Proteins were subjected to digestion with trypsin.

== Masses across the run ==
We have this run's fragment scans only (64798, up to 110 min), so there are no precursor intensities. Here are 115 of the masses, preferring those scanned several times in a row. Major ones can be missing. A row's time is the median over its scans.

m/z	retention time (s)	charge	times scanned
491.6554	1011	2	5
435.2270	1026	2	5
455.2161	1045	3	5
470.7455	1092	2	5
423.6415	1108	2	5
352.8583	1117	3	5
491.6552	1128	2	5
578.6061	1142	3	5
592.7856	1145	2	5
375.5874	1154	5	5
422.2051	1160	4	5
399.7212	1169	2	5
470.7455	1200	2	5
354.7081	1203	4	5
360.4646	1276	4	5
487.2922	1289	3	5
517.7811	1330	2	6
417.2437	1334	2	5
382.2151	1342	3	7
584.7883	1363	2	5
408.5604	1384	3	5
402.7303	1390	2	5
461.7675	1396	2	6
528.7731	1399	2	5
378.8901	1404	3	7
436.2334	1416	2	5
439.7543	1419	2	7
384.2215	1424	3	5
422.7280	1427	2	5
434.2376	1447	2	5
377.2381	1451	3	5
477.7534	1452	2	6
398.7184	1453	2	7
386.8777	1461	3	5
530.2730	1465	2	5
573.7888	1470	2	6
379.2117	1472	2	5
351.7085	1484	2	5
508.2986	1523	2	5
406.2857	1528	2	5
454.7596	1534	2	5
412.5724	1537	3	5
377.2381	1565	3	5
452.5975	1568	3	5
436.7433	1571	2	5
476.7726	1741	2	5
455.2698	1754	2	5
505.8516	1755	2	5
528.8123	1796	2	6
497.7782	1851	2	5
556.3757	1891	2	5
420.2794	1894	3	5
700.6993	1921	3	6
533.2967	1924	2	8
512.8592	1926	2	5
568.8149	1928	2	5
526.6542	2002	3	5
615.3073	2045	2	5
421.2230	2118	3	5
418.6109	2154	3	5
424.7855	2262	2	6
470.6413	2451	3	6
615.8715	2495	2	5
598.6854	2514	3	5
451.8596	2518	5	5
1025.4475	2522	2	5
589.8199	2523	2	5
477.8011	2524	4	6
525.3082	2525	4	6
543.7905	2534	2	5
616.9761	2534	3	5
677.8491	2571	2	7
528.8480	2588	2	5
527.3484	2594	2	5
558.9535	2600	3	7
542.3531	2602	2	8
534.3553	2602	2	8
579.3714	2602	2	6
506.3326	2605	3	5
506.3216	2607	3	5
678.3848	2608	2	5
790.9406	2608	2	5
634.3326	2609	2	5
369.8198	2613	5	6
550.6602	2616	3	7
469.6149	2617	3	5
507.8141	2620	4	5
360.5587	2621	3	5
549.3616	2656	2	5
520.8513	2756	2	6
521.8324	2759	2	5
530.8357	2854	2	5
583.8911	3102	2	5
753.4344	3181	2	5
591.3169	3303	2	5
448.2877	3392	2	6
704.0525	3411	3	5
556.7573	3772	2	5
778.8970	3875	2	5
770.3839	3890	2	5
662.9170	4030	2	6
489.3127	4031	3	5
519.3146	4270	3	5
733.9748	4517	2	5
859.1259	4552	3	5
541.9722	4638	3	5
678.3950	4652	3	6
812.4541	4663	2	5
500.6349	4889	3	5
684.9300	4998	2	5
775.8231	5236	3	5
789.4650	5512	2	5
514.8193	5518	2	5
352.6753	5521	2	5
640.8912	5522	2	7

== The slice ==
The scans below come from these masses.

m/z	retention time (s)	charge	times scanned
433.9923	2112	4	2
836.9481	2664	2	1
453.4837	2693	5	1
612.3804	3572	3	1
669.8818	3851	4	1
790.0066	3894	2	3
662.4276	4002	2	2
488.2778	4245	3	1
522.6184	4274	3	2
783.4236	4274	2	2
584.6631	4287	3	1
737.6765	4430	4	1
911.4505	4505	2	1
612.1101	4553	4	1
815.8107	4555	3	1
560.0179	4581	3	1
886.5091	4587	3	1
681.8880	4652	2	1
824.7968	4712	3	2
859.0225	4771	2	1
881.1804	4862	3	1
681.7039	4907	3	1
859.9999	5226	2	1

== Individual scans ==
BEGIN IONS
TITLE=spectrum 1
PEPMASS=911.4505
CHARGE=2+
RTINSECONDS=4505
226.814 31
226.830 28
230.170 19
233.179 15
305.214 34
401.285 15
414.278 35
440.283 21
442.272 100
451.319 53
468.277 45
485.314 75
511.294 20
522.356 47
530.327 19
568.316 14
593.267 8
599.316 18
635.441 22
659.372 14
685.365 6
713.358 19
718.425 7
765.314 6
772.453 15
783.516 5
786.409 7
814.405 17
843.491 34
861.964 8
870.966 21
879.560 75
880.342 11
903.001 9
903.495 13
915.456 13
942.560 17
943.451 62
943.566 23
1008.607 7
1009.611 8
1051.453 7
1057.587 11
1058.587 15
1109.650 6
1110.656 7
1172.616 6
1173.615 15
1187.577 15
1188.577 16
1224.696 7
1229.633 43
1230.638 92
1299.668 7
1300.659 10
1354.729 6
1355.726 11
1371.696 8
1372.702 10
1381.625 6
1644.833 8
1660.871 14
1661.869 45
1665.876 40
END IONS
Ions assigned: -
Sequence: no confident match
Part of the spectrum fits: [+304.2071]-YMNTEPFLAK[+304.2071], 2+, precursor 911.51. Ions: y1 451.319, y2 522.356, b2 599.316, y3 635.441, b3 713.358, b4 814.405, y5 879.560, b5 943.451, y6 1008.607, y7 1109.650, b7 1187.577, b8 1300.659, y9 1354.729, b9 1371.696

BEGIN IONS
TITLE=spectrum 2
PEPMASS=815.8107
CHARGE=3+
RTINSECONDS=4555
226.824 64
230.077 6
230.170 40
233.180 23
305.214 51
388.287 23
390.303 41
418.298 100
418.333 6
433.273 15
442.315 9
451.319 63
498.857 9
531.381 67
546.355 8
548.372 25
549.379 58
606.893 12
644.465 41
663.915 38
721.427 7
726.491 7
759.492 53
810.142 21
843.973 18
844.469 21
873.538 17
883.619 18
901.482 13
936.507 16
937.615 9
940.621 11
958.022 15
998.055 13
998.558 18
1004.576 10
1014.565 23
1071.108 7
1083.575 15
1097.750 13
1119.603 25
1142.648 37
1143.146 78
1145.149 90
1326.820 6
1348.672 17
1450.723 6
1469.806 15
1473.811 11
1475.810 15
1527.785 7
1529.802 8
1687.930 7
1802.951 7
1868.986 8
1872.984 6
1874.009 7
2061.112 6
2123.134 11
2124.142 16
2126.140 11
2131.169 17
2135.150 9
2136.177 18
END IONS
Ions assigned:
y1 +K[+304.2071]	451.319
y2 +K[+304.2071]	883.619
y2^2	442.315
y3^2 +L	498.857
y4 +T	1097.750
y4^2	549.379
y5^2 +D	606.893
y6 +N	1326.820
y6^2	663.915
y7^2 +D	721.427
y9^2 +NM	843.973
y10^2 +D	901.482
y11^2 +L	958.022
y12^2 +L	1014.565
b1 +[+304.2071]-I	418.298
b2 +L	531.381
b3 +L	644.465
b4 +D	759.492
b5 +N	873.538
b6 +M	1004.576
b7 +D	1119.603
b9 +ND	1348.672
b12^2 +TLK[+304.2071]	998.055
a1	390.303
p-17^3	810.142
internal DN	230.077
tag ion	305.214
y9^2 iso1	844.469
b12^2 iso1	998.558
Sequence: [+304.2071]-ILLDNMDNDTLK[+304.2071]K[+304.2071]
P(correct): 99%
Alternative assignments: none found

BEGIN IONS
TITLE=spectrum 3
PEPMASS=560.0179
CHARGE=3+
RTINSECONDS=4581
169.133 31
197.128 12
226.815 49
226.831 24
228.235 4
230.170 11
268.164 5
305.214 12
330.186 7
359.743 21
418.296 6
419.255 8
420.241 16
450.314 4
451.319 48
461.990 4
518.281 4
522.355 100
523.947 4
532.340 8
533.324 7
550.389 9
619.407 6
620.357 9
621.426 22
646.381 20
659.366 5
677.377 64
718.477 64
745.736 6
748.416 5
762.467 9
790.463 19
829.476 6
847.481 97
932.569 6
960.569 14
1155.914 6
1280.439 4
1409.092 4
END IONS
Ions assigned:
y1 +K[+304.2071]	451.319
y2 +A	522.355
y3 +V	621.426
y4 +P	718.477
y4^2	359.743
b1 +[+304.2071]-D	420.241
b2 +L	533.324
b3 +S	620.357
b4 +G	677.377
b5 +I	790.463
b6 +G	847.481
b7 +I	960.569
b4-18	659.366
b6-18	829.476
a5	762.467
a7	932.569
internal PV-28	169.133
internal PV	197.128
internal GIP	268.164
tag ion	305.214
Sequence: [+304.2071]-DLSGIGIPVAK[+304.2071]
P(correct): 99%
Alternative assignments: none found

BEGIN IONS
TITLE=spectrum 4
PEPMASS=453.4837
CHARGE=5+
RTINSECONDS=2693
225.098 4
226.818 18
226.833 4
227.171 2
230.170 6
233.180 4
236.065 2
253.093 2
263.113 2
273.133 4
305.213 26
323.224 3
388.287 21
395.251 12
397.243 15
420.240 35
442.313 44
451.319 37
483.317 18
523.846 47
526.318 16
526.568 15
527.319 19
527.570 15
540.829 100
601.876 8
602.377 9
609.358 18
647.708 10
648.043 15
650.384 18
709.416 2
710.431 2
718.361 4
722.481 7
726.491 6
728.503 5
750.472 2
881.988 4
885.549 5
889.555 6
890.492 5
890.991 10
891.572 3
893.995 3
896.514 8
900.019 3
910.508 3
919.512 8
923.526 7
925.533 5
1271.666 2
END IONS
Ions assigned:
y1 +K[+304.2071]	451.319
y2^2 +K[+304.2071]	442.313
y3^2 +Y	523.846
y4^3 +H	395.251
b1 +[+304.2071]-D	420.240
b3^2 +LK[+304.2071]	483.317
b4^2 +D	540.829
b5^2 +H	609.358
internal DH-28	225.098
internal DH	253.093
tag ion	305.213
Sequence: [+304.2071]-DLK[+304.2071]DHYK[+304.2071]K[+304.2071]
P(correct): 99%
Alternative assignments: none found

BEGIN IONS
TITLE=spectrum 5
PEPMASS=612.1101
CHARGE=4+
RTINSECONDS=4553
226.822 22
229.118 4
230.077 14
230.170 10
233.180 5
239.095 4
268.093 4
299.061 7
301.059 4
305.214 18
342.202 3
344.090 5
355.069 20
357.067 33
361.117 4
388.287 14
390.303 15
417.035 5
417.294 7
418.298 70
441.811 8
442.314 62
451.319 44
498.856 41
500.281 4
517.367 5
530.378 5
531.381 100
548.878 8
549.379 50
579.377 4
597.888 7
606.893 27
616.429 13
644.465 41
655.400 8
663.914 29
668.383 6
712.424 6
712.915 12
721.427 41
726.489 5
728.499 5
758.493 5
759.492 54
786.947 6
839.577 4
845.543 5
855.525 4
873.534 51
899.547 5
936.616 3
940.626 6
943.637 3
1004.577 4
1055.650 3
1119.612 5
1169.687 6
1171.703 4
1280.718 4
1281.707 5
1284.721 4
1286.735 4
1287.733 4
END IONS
Same neutral mass as scan 2, in a different charge state and at about the same time. The peaks in common include scan 2's b7, y1, y2^2, y3^2, y4^2, y5^2, y6^2 and y7^2.
Ions assigned:
y1 +K[+304.2071]	451.319
y2^2 +K[+304.2071]	442.314
y3^2 +L	498.856
y4^2 +T	549.379
y5^2 +D	606.893
y6^2 +N	663.914
y7^2 +D	721.427
y8^2 +M	786.947
b1 +[+304.2071]-I	418.298
b2 +L	531.381
b3 +L	644.465
b4 +D	759.492
b5 +N	873.534
b6 +M	1004.577
b7 +D	1119.612
y5-18^2	597.888
y6-17^2	655.400
y7-18^2	712.424
y7-17^2	712.915
b5-18	855.525
a1	390.303
a5	845.543
internal LD	229.118
internal DN	230.077
internal LLD	342.202
internal DNM	361.117
tag ion	305.214
Sequence: [+304.2071]-ILLDNMDNDTLK[+304.2071]K[+304.2071]
P(correct): 99%
Alternative assignments: none found

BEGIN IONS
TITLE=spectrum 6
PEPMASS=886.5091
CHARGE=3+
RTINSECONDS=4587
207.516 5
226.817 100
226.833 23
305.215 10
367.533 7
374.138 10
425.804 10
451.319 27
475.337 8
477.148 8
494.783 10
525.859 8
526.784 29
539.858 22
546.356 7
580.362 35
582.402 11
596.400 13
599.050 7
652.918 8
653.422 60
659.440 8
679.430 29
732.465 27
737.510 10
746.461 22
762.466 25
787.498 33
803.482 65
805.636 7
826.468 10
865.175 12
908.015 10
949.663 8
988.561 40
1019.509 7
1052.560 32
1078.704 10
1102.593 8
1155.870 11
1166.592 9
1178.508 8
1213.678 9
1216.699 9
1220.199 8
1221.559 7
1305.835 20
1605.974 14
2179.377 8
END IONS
Ions assigned:
y1 +K[+304.2071]	451.319
y2 +E	580.362
y3 +V	679.430
y4 +M[+15.9949]	826.468
y6 +PE	1052.560
y6^2	526.784
y7 +N	1166.592
b1 +[+304.2071]-K[+304.2071]	737.510
b2^2 +I	425.804
b3 +V	949.663
b3^2	475.337
b4 +E	1078.704
b4^2	539.858
b5^2 +L	596.400
b6 +N	1305.835
b6^2	653.422
b7^2 +W	746.461
b8^2 +N	803.482
y4-64	762.466
y6-64	988.561
y6-64^2	494.783
b10-17^2	908.015
p-64^3	865.175
internal PEM[+15.9949]	374.138
tag ion	305.215
Sequence: [+304.2071]-K[+304.2071]IVELNWNPEM[+15.9949]VEK[+304.2071]
P(correct): 99%
Alternative assignments: none found

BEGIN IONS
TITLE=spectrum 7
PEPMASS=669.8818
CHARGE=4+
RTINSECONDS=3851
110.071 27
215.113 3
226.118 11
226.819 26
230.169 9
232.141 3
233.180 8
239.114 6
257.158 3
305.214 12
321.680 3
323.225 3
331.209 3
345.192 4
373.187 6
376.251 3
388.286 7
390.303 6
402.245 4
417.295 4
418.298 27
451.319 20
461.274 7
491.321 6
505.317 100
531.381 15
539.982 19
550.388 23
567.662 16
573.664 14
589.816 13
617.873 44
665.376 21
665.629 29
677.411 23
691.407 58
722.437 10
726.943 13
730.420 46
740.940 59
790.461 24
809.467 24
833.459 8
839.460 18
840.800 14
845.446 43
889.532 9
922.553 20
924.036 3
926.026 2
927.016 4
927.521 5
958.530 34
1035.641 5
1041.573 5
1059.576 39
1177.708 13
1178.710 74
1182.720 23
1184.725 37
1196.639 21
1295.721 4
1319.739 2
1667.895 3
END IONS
Ions assigned:
y2 +GR	232.141
y3 +V	331.209
y4 +A	402.245
y8	730.420
y9 +N[+0.9840]	845.446
y10 +L	958.530
y11 +T	1059.576
y12 +H	1196.639
y16	1667.895
b5^2	505.317
b7^2 +PQ	617.873
b8^2 +F	691.407
b9^2 +V	740.940
b10^2 +H	809.467
b10^3	539.982
b11^3 +T	573.664
y2-17	215.113
y11-18	1041.573
y12-18^2	589.816
p-18^4	665.376
p-17^4	665.629
internal PQ	226.118
internal HT	239.114
internal PQF	373.187
imm H	110.071
tag ion	305.214
Sequence: [+304.2071]-SAGGK[+304.2071]PQFVHTLN[+0.9840]GSALAVGR
P(correct): 99%
Alternative assignments: none found

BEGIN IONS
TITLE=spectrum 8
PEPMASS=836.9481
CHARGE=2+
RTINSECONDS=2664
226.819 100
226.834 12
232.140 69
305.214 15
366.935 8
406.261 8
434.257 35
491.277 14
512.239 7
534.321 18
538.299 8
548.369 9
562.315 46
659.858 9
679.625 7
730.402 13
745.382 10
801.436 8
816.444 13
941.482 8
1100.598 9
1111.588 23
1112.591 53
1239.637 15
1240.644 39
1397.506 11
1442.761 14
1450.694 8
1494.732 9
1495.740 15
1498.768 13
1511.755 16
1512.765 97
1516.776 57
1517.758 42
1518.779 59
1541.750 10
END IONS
Ions assigned:
y2 +GR	232.140
y11	1111.588
y13 +GA	1239.637
b1 +[+304.2071]-E	434.257
b2 +G	491.277
b3 +A	562.315
b5 +PA	730.402
b6 +A	801.436
b13	1498.768
a1	406.261
a3	534.321
internal PAAGQI	538.299
tag ion	305.214
Sequence: [+304.2071]-EGAPAAGQIQVDGR
P(correct): 99%
Alternative assignments: none found

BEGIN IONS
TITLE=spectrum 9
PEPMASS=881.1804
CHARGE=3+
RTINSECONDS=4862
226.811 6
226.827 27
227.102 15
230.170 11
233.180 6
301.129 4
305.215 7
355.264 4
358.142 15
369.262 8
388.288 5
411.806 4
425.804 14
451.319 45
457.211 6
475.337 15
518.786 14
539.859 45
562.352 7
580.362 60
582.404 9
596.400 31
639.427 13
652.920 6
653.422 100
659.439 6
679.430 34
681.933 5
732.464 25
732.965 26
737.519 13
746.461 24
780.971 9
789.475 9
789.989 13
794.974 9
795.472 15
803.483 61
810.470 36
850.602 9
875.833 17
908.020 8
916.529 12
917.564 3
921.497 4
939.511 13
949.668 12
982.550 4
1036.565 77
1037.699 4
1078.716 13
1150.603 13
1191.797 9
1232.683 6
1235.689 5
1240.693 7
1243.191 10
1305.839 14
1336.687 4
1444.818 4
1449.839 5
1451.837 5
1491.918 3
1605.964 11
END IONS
Relative to scan 6, this peptide measures about 15.99 Da lighter. Recurring here: that scan's b5^2, b6, b6^2, b7^2, b8^2, y1, y2 and y3. Moved by the same mass, divided by the ion's charge: that scan's y4 to 810.470, y6 to 1036.565, y6^2 to 518.786, y7 to 1150.603.
Ions assigned:
y1 +K[+304.2071]	451.319
y2 +E	580.362
y3 +V	679.430
y4 +M	810.470
y5 +E	939.511
y6 +P	1036.565
y6^2	518.786
y7 +N	1150.603
y8 +W	1336.687
b1 +[+304.2071]-K[+304.2071]	737.519
b1^2	369.262
b2 +I	850.602
b2^2	425.804
b3 +V	949.668
b3^2	475.337
b4 +E	1078.716
b4^2	539.859
b5 +L	1191.797
b5^2	596.400
b6 +N	1305.839
b6^2	653.422
b7 +W	1491.918
b7^2	746.461
b8 +N	1605.964
b8^2	803.483
b10^2 +PE	916.529
y2-18	562.352
y5-18	921.497
b8-17^2	794.974
b10-17^2	908.020
internal PE	227.102
internal NW	301.129
internal PEM	358.142
internal PEMV	457.211
tag ion	305.215
b8-17^2 iso1	795.472
Sequence: [+304.2071]-K[+304.2071]IVELNWNPEMVEK[+304.2071]
P(correct): 99%
Alternative assignments: none found

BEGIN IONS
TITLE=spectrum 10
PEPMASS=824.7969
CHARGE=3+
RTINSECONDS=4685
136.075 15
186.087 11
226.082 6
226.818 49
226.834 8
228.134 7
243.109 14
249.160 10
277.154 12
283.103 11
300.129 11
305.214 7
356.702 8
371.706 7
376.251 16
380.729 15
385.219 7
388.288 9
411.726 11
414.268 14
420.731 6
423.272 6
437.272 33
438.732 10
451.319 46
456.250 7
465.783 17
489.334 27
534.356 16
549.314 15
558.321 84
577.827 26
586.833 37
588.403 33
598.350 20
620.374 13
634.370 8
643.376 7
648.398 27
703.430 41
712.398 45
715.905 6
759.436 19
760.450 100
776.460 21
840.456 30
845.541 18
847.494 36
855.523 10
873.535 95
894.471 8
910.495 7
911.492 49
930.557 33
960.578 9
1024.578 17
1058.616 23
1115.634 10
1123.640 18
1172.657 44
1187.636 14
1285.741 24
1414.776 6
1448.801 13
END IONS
Ions assigned:
y1 +K[+304.2071]	451.319
y2 +M[+15.9949]	598.350
y3 +N	712.398
y3^2	356.702
y4 +Q	840.456
y4^2	420.731
y5 +A	911.492
y5^2	456.250
y6 +L	1024.578
y7 +Y	1187.636
y10 +GGI	1414.776
b1 +[+304.2071]-A	376.251
b2 +L	489.334
b3 +V	588.403
b4 +D	703.430
b5 +G	760.450
b6 +I	873.535
b7 +G	930.557
b8 +Q	1058.616
b9 +G	1115.634
b10 +G	1172.657
b11 +I	1285.741
b12 +Y	1448.801
y2-64	534.356
y3-64	648.398
y4-64	776.460
y5-64	847.494
y5-17	894.471
y6-64	960.578
y7-64	1123.640
b6-18	855.523
a6	845.541
internal GQ	186.087
internal GIG	228.134
internal QN	243.109
internal IY-28	249.160
internal IY	277.154
internal GQGG	300.129
imm Y	136.075
tag ion	305.214
Sequence: [+304.2071]-ALVDGIGQGGIYLAQNM[+15.9949]K[+304.2071]
P(correct): 99%
Alternative assignments: none found

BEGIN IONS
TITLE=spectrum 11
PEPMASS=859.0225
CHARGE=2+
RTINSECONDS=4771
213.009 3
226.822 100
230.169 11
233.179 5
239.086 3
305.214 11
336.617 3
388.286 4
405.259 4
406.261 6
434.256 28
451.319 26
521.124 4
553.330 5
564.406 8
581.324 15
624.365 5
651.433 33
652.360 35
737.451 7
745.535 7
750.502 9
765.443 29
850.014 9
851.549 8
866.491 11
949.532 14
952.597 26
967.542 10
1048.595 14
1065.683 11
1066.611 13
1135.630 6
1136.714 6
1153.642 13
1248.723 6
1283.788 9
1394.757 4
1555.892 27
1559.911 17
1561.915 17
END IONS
Ions assigned:
y1 +K[+304.2071]	451.319
y2 +L	564.406
y3 +S	651.433
y4 +V	750.502
y5 +T	851.549
y6 +T	952.597
y7 +I	1065.683
y8 +A	1136.714
y9 +F	1283.788
b1 +[+304.2071]-E	434.256
b2 +F	581.324
b3 +A	652.360
b4 +I	765.443
b5 +T	866.491
b6 +T	967.542
b7 +V	1066.611
b8 +S	1153.642
b6-18	949.532
b7-18	1048.595
b8-18	1135.630
b9-18	1248.723
a1	406.261
a2	553.330
a3	624.365
a4	737.451
p-18^2	850.014
tag ion	305.214
Sequence: [+304.2071]-EFAITTVSLK[+304.2071]
P(correct): 99%
Alternative assignments: none found

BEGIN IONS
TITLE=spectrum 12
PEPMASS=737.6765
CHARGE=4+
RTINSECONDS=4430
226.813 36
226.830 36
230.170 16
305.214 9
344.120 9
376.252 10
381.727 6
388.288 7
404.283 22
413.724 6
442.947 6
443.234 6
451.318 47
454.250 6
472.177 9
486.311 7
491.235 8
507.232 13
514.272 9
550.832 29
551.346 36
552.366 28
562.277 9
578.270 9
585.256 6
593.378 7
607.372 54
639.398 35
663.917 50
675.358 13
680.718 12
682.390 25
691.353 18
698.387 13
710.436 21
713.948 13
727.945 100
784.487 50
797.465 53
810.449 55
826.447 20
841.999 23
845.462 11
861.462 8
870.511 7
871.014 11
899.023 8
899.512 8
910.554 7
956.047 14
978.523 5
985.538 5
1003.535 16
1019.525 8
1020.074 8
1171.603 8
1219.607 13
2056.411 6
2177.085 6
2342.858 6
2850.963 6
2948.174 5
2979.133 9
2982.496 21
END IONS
Ions assigned:
y1 +K[+304.2071]	451.318
y2 +T	552.366
y3 +S	639.398
y4 +A	710.436
y5 +S	797.465
y6 +L	910.554
b1 +[+304.2071]-A	376.252
b3^2 +YK[+304.2071]	486.311
b4^2 +E	550.832
b5^2 +I	607.372
b6^2 +L	663.917
b7^2 +Q	727.945
b8^2 +I	784.487
tag ion	305.214
Sequence: [+304.2071]-AYK[+304.2071]EILQINGGNQLSASTK[+304.2071]
P(correct): 90%
Alternative assignments: none found
Probable second peptide in the scan: [+304.2071]-VFM[+15.9949]QPASEGTGIIAGGAMR, 3+, precursor 738.38. Ions: y5 491.235, b2 551.346, y6 562.277, y7 675.358, b3 698.387, b4 826.447, y9 845.462, y11 1003.535, y13 1219.607

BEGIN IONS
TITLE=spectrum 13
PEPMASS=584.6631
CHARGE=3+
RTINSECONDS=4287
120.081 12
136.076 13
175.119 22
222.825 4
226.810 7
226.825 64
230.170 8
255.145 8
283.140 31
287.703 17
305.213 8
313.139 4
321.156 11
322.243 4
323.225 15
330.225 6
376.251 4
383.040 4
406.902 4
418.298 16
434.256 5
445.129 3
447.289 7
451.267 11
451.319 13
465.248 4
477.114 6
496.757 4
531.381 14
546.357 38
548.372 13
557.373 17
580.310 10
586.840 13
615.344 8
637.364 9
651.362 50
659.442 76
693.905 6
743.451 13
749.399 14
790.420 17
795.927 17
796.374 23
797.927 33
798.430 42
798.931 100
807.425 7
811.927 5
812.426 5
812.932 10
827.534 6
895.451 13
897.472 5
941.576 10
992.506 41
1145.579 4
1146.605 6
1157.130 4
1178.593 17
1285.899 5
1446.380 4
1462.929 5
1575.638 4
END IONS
Ions assigned:
y1 +R	175.119
y3 +IY	451.267
y4 +E	580.310
y7 +VSE	895.451
y8 +P	992.506
y8^2	496.757
y9 +W	1178.593
b1 +[+304.2071]-L	418.298
b2^2 +R	287.703
b7^2	586.840
b8^2 +E	651.362
y2-17	321.156
b2-17	557.373
b3-17	743.451
imm Y	136.076
tag ion	305.213
Sequence: [+304.2071]-LRWPVSEEIYR
P(correct): 99%
Alternative assignments: none found

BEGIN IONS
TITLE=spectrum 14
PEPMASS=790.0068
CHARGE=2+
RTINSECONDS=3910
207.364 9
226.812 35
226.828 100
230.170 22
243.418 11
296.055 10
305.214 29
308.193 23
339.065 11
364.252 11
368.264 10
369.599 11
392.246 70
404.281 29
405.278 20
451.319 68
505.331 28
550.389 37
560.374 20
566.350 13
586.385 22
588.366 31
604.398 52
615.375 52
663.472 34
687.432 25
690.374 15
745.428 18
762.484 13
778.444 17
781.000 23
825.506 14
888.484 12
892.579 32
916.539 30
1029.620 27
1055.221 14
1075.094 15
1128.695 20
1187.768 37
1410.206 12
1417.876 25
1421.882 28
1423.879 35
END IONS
Ions assigned:
y1 +K[+304.2071]	451.319
y2 +V	550.389
y3 +I	663.472
y5 +TQ	892.579
y8 +PVV	1187.768
b1 +[+304.2071]-S	392.246
b3 +PV	588.366
b4 +V	687.432
b6 +TQ	916.539
b7 +I	1029.620
b8 +V	1128.695
a1	364.252
a3	560.374
p-18^2	781.000
tag ion	305.214
Sequence: [+304.2071]-SPVVTQIVK[+304.2071]
P(correct): 99%
Alternative assignments: none found

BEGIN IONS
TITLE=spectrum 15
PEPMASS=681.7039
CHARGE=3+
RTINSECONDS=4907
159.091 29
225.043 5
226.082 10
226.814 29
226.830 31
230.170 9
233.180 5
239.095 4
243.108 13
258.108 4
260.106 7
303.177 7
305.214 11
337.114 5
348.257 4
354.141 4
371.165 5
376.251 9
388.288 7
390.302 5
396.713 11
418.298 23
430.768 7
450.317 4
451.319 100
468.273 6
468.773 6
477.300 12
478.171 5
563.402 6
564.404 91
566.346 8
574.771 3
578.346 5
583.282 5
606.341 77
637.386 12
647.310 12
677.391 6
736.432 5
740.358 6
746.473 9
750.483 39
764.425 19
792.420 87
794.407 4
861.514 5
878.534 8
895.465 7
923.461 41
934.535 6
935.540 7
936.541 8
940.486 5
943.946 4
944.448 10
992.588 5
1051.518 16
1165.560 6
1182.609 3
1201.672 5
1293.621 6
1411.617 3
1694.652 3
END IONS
Ions assigned:
y1 +K[+304.2071]	451.319
y2 +L	564.404
y3 +W	750.483
y4 +Q	878.534
y5 +N	992.588
b1 +[+304.2071]-A	376.251
b2 +T	477.300
b3 +E	606.341
b4 +W	792.420
b5 +M	923.461
b6 +Q	1051.518
b7 +N	1165.560
b8 +Q	1293.621
y4-17	861.514
a1	348.257
a3	578.346
a4	764.425
a5	895.465
internal QN	243.108
internal MQ	260.106
internal QNQ	371.165
imm W	159.091
tag ion	305.214
Sequence: [+304.2071]-ATEWMQNQWLK[+304.2071]
P(correct): 99%
Alternative assignments: none found

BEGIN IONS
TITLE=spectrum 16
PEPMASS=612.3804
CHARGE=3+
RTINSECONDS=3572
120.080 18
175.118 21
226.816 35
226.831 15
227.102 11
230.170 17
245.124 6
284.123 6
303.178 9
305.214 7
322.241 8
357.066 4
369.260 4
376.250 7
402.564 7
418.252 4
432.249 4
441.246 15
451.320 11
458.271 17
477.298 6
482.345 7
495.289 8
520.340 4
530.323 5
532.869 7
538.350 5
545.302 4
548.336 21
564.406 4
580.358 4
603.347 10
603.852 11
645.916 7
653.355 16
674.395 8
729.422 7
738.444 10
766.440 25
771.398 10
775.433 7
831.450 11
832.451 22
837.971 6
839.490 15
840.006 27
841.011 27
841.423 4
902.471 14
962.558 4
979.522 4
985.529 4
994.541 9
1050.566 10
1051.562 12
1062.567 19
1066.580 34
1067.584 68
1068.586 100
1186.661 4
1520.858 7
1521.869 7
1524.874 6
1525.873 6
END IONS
Ions assigned:
y1 +R	175.118
y2 +Q	303.178
y4 +LE	545.302
y6 +PE	771.398
y8 +LT	985.529
b1^2 +[+304.2071]-K[+304.2071]	369.260
b3^2 +IL	482.345
b4^2 +T	532.869
b6^2 +PE	645.916
tag ion	305.214
Sequence: [+304.2071]-K[+304.2071]ILTPELEQR
P(correct): 90%
Alternative assignments: none found

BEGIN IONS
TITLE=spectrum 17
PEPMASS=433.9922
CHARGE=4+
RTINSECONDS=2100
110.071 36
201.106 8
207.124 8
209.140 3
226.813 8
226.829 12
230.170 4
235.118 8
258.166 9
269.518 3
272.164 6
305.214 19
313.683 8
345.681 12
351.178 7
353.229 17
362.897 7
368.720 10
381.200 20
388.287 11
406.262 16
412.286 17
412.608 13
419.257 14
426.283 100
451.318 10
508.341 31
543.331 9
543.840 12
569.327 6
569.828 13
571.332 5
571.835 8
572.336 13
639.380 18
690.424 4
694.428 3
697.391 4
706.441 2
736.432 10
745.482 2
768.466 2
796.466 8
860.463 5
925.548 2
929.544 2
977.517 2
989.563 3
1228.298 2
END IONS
Ions assigned:
y1 +K[+304.2071]	451.318
y2 +G	508.341
y3 +M	639.380
y4 +P	736.432
y4^2	368.720
b1 +[+304.2071]-T	406.262
b2^2 +H	272.164
b4^2 +MS	381.200
b5 +V	860.463
imm H	110.071
tag ion	305.214
Sequence: [+304.2071]-THMSVHPMGK[+304.2071]
P(correct): 50%
Alternative assignments: [+304.2071]-THM[+15.9949]AVHPMGK[+304.2071] (prob. 40%)

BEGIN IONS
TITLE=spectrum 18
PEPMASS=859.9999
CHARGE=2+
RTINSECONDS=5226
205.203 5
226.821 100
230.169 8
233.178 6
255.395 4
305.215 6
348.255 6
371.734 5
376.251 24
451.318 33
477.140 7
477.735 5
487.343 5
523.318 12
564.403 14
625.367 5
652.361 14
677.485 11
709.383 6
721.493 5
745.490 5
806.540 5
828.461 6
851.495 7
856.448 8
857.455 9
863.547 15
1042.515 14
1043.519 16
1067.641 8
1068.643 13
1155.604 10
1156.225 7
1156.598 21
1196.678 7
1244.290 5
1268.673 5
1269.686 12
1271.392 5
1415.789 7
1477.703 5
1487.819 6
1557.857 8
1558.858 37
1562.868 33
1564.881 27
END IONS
Ions assigned:
y1 +K[+304.2071]	451.318
y2 +L	564.403
y3 +L	677.485
y5 +GE	863.547
y7 +GF	1067.641
y8 +E	1196.678
b1 +[+304.2071]-A	376.251
b2 +F	523.318
b3 +E	652.361
b4 +G	709.383
b5 +F	856.448
b7 +GE	1042.515
b8 +L	1155.604
b9 +L	1268.673
a1	348.255
a5	828.461
p-17^2	851.495
tag ion	305.215
b5 iso1	857.455
b7 iso1	1043.519
Sequence: [+304.2071]-AFEGFGELLK[+304.2071]
P(correct): 99%
Alternative assignments: none found

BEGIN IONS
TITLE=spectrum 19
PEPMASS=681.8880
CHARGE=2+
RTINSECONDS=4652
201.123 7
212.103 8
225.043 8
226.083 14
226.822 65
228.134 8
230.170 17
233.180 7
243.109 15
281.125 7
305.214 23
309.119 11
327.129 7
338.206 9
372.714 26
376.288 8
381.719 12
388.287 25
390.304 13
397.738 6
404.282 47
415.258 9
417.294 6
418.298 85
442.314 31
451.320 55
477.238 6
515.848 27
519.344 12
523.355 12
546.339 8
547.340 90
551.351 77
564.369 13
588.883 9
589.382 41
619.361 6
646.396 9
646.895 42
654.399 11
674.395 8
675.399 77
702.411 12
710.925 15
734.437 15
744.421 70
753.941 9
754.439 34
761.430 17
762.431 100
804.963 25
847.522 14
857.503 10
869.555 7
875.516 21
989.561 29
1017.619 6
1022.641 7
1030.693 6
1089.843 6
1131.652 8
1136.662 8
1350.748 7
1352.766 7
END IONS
Ions assigned: -
Sequence: not identified

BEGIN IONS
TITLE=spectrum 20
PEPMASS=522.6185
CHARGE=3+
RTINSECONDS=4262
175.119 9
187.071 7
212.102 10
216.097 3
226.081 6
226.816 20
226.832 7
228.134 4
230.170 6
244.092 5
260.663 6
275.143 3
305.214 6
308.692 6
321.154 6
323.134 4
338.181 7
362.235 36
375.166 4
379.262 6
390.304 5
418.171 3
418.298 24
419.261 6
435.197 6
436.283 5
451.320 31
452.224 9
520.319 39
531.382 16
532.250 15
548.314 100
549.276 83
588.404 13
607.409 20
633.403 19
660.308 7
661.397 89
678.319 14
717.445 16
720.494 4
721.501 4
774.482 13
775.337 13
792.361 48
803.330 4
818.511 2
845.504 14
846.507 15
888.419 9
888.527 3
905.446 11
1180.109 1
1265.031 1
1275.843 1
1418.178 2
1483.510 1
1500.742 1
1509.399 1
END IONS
Ions assigned:
y1 +R	175.119
y2 +Y	338.181
y3 +N	452.224
y4 +P	549.276
y4^2	275.143
y5 +E	678.319
y6 +N	792.361
y7 +L	905.446
b1 +[+304.2071]-G	362.235
b2 +W	548.314
b3 +L	661.397
b4 +L	774.482
b5 +N	888.527
y2-17	321.154
y3-17	435.197
y4-17	532.250
y5-18	660.308
y6-17	775.337
y7-17	888.419
a2	520.319
a3	633.403
internal PN	212.102
internal NE-28	216.097
internal NE-18	226.081
internal LN	228.134
internal NE	244.092
internal PNY	375.166
tag ion	305.214
Sequence: [+304.2071]-GWLLNEPNYR
P(correct): 99%
Alternative assignments: none found

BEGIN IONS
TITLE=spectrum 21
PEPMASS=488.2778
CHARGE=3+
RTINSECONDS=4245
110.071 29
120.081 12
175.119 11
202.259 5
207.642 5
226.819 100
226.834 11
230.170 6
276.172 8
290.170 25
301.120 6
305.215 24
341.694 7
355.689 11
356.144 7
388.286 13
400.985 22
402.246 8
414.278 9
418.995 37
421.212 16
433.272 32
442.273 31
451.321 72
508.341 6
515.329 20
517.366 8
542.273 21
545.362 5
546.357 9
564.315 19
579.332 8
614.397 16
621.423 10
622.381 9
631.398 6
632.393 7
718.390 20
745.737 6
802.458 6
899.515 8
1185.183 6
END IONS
Ions assigned:
y1 +R	175.119
y3 +IN	402.246
y4 +L	515.329
y5 +V	614.397
y7 +GM	802.458
y8 +P	899.515
b1 +[+304.2071]-Q	433.272
b2 +M	564.315
b4 +PG	718.390
tag ion	305.215
Sequence: [+304.2071]-QMPGMVLINR
P(correct): 99%
Alternative assignments: none found

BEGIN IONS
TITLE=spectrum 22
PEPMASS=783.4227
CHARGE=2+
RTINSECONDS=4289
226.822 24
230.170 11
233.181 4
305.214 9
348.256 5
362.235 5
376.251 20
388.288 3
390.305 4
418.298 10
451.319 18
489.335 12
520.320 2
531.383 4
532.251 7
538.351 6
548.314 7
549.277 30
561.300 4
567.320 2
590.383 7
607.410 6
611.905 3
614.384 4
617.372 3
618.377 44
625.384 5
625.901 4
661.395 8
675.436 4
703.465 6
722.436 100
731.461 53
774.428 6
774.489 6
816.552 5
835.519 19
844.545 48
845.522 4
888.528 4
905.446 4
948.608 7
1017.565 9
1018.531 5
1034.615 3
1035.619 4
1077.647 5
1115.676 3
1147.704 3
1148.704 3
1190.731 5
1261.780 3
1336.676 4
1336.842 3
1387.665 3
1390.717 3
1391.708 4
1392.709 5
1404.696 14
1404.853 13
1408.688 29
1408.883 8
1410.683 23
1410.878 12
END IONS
Same neutral mass as scan 20, at another charge and at about the same time. Shared peaks include scan 20's b1, b2, b3, b4, b5, y4 and y7.
Ions assigned:
y4	549.277
y7 +LNE	905.446
y8 +L	1018.531
b1 +[+304.2071]-G	362.235
b2 +W	548.314
b3 +L	661.395
b4 +L	774.489
b5 +N	888.528
b6 +E	1017.565
y4-17	532.251
a2	520.320
tag ion	305.214
Sequence: [+304.2071]-GWLLNEPNYR
P(correct): 90%
Alternative assignments: none found

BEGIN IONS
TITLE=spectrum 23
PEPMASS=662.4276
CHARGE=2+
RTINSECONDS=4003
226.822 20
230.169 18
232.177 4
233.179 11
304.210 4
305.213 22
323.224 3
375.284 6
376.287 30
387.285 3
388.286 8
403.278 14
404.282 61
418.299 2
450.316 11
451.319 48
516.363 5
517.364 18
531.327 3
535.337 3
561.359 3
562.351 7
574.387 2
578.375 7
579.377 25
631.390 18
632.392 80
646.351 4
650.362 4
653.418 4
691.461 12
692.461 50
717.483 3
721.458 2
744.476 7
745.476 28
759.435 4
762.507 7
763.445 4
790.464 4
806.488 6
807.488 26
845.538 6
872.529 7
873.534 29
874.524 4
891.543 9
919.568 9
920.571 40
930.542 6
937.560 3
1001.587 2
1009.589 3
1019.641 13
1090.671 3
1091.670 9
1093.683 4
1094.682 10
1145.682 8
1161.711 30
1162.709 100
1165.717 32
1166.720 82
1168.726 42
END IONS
Ions assigned:
y1 +K[+304.2071]	451.319
y3 +AG	579.377
y4 +L	692.461
y5 +N[+0.9840]	807.488
y6 +L	920.571
b1 +[+304.2071]-V	404.282
b2 +L	517.364
b3 +N[+0.9840]	632.392
b4 +L	745.476
b6 +AG	873.534
y3-17	562.351
y5-17	790.464
a1	376.287
a4	717.483
a6	845.538
p-18^2	653.418
tag ion	305.213
Sequence: [+304.2071]-VLN[+0.9840]LAGK[+304.2071]
P(correct): 98%
Alternative assignments: none found

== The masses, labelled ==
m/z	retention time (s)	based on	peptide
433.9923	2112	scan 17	[+304.2071]-THMSVHPMGK[+304.2071] (only a guess)
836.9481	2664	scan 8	[+304.2071]-EGAPAAGQIQVDGR
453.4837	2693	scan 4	[+304.2071]-DLK[+304.2071]DHYK[+304.2071]K[+304.2071]
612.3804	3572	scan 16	[+304.2071]-K[+304.2071]ILTPELEQR
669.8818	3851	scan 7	[+304.2071]-SAGGK[+304.2071]PQFVHTLN[+0.9840]GSALAVGR
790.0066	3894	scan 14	[+304.2071]-SPVVTQIVK[+304.2071]
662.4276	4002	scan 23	[+304.2071]-VLN[+0.9840]LAGK[+304.2071]
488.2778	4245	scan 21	[+304.2071]-QMPGMVLINR
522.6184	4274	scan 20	[+304.2071]-GWLLNEPNYR
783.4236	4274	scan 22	[+304.2071]-GWLLNEPNYR
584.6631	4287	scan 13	[+304.2071]-LRWPVSEEIYR
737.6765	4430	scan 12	[+304.2071]-AYK[+304.2071]EILQINGGNQLSASTK[+304.2071]
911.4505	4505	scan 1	unlabelled
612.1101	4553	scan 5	[+304.2071]-ILLDNMDNDTLK[+304.2071]K[+304.2071]
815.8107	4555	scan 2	[+304.2071]-ILLDNMDNDTLK[+304.2071]K[+304.2071]
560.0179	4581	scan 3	[+304.2071]-DLSGIGIPVAK[+304.2071]
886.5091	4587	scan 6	[+304.2071]-K[+304.2071]IVELNWNPEM[+15.9949]VEK[+304.2071]
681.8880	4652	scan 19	unlabelled
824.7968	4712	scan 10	[+304.2071]-ALVDGIGQGGIYLAQNM[+15.9949]K[+304.2071]
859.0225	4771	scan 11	[+304.2071]-EFAITTVSLK[+304.2071]
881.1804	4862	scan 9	[+304.2071]-K[+304.2071]IVELNWNPEMVEK[+304.2071]
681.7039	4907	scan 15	[+304.2071]-ATEWMQNQWLK[+304.2071]
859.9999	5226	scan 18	[+304.2071]-AFEGFGELLK[+304.2071]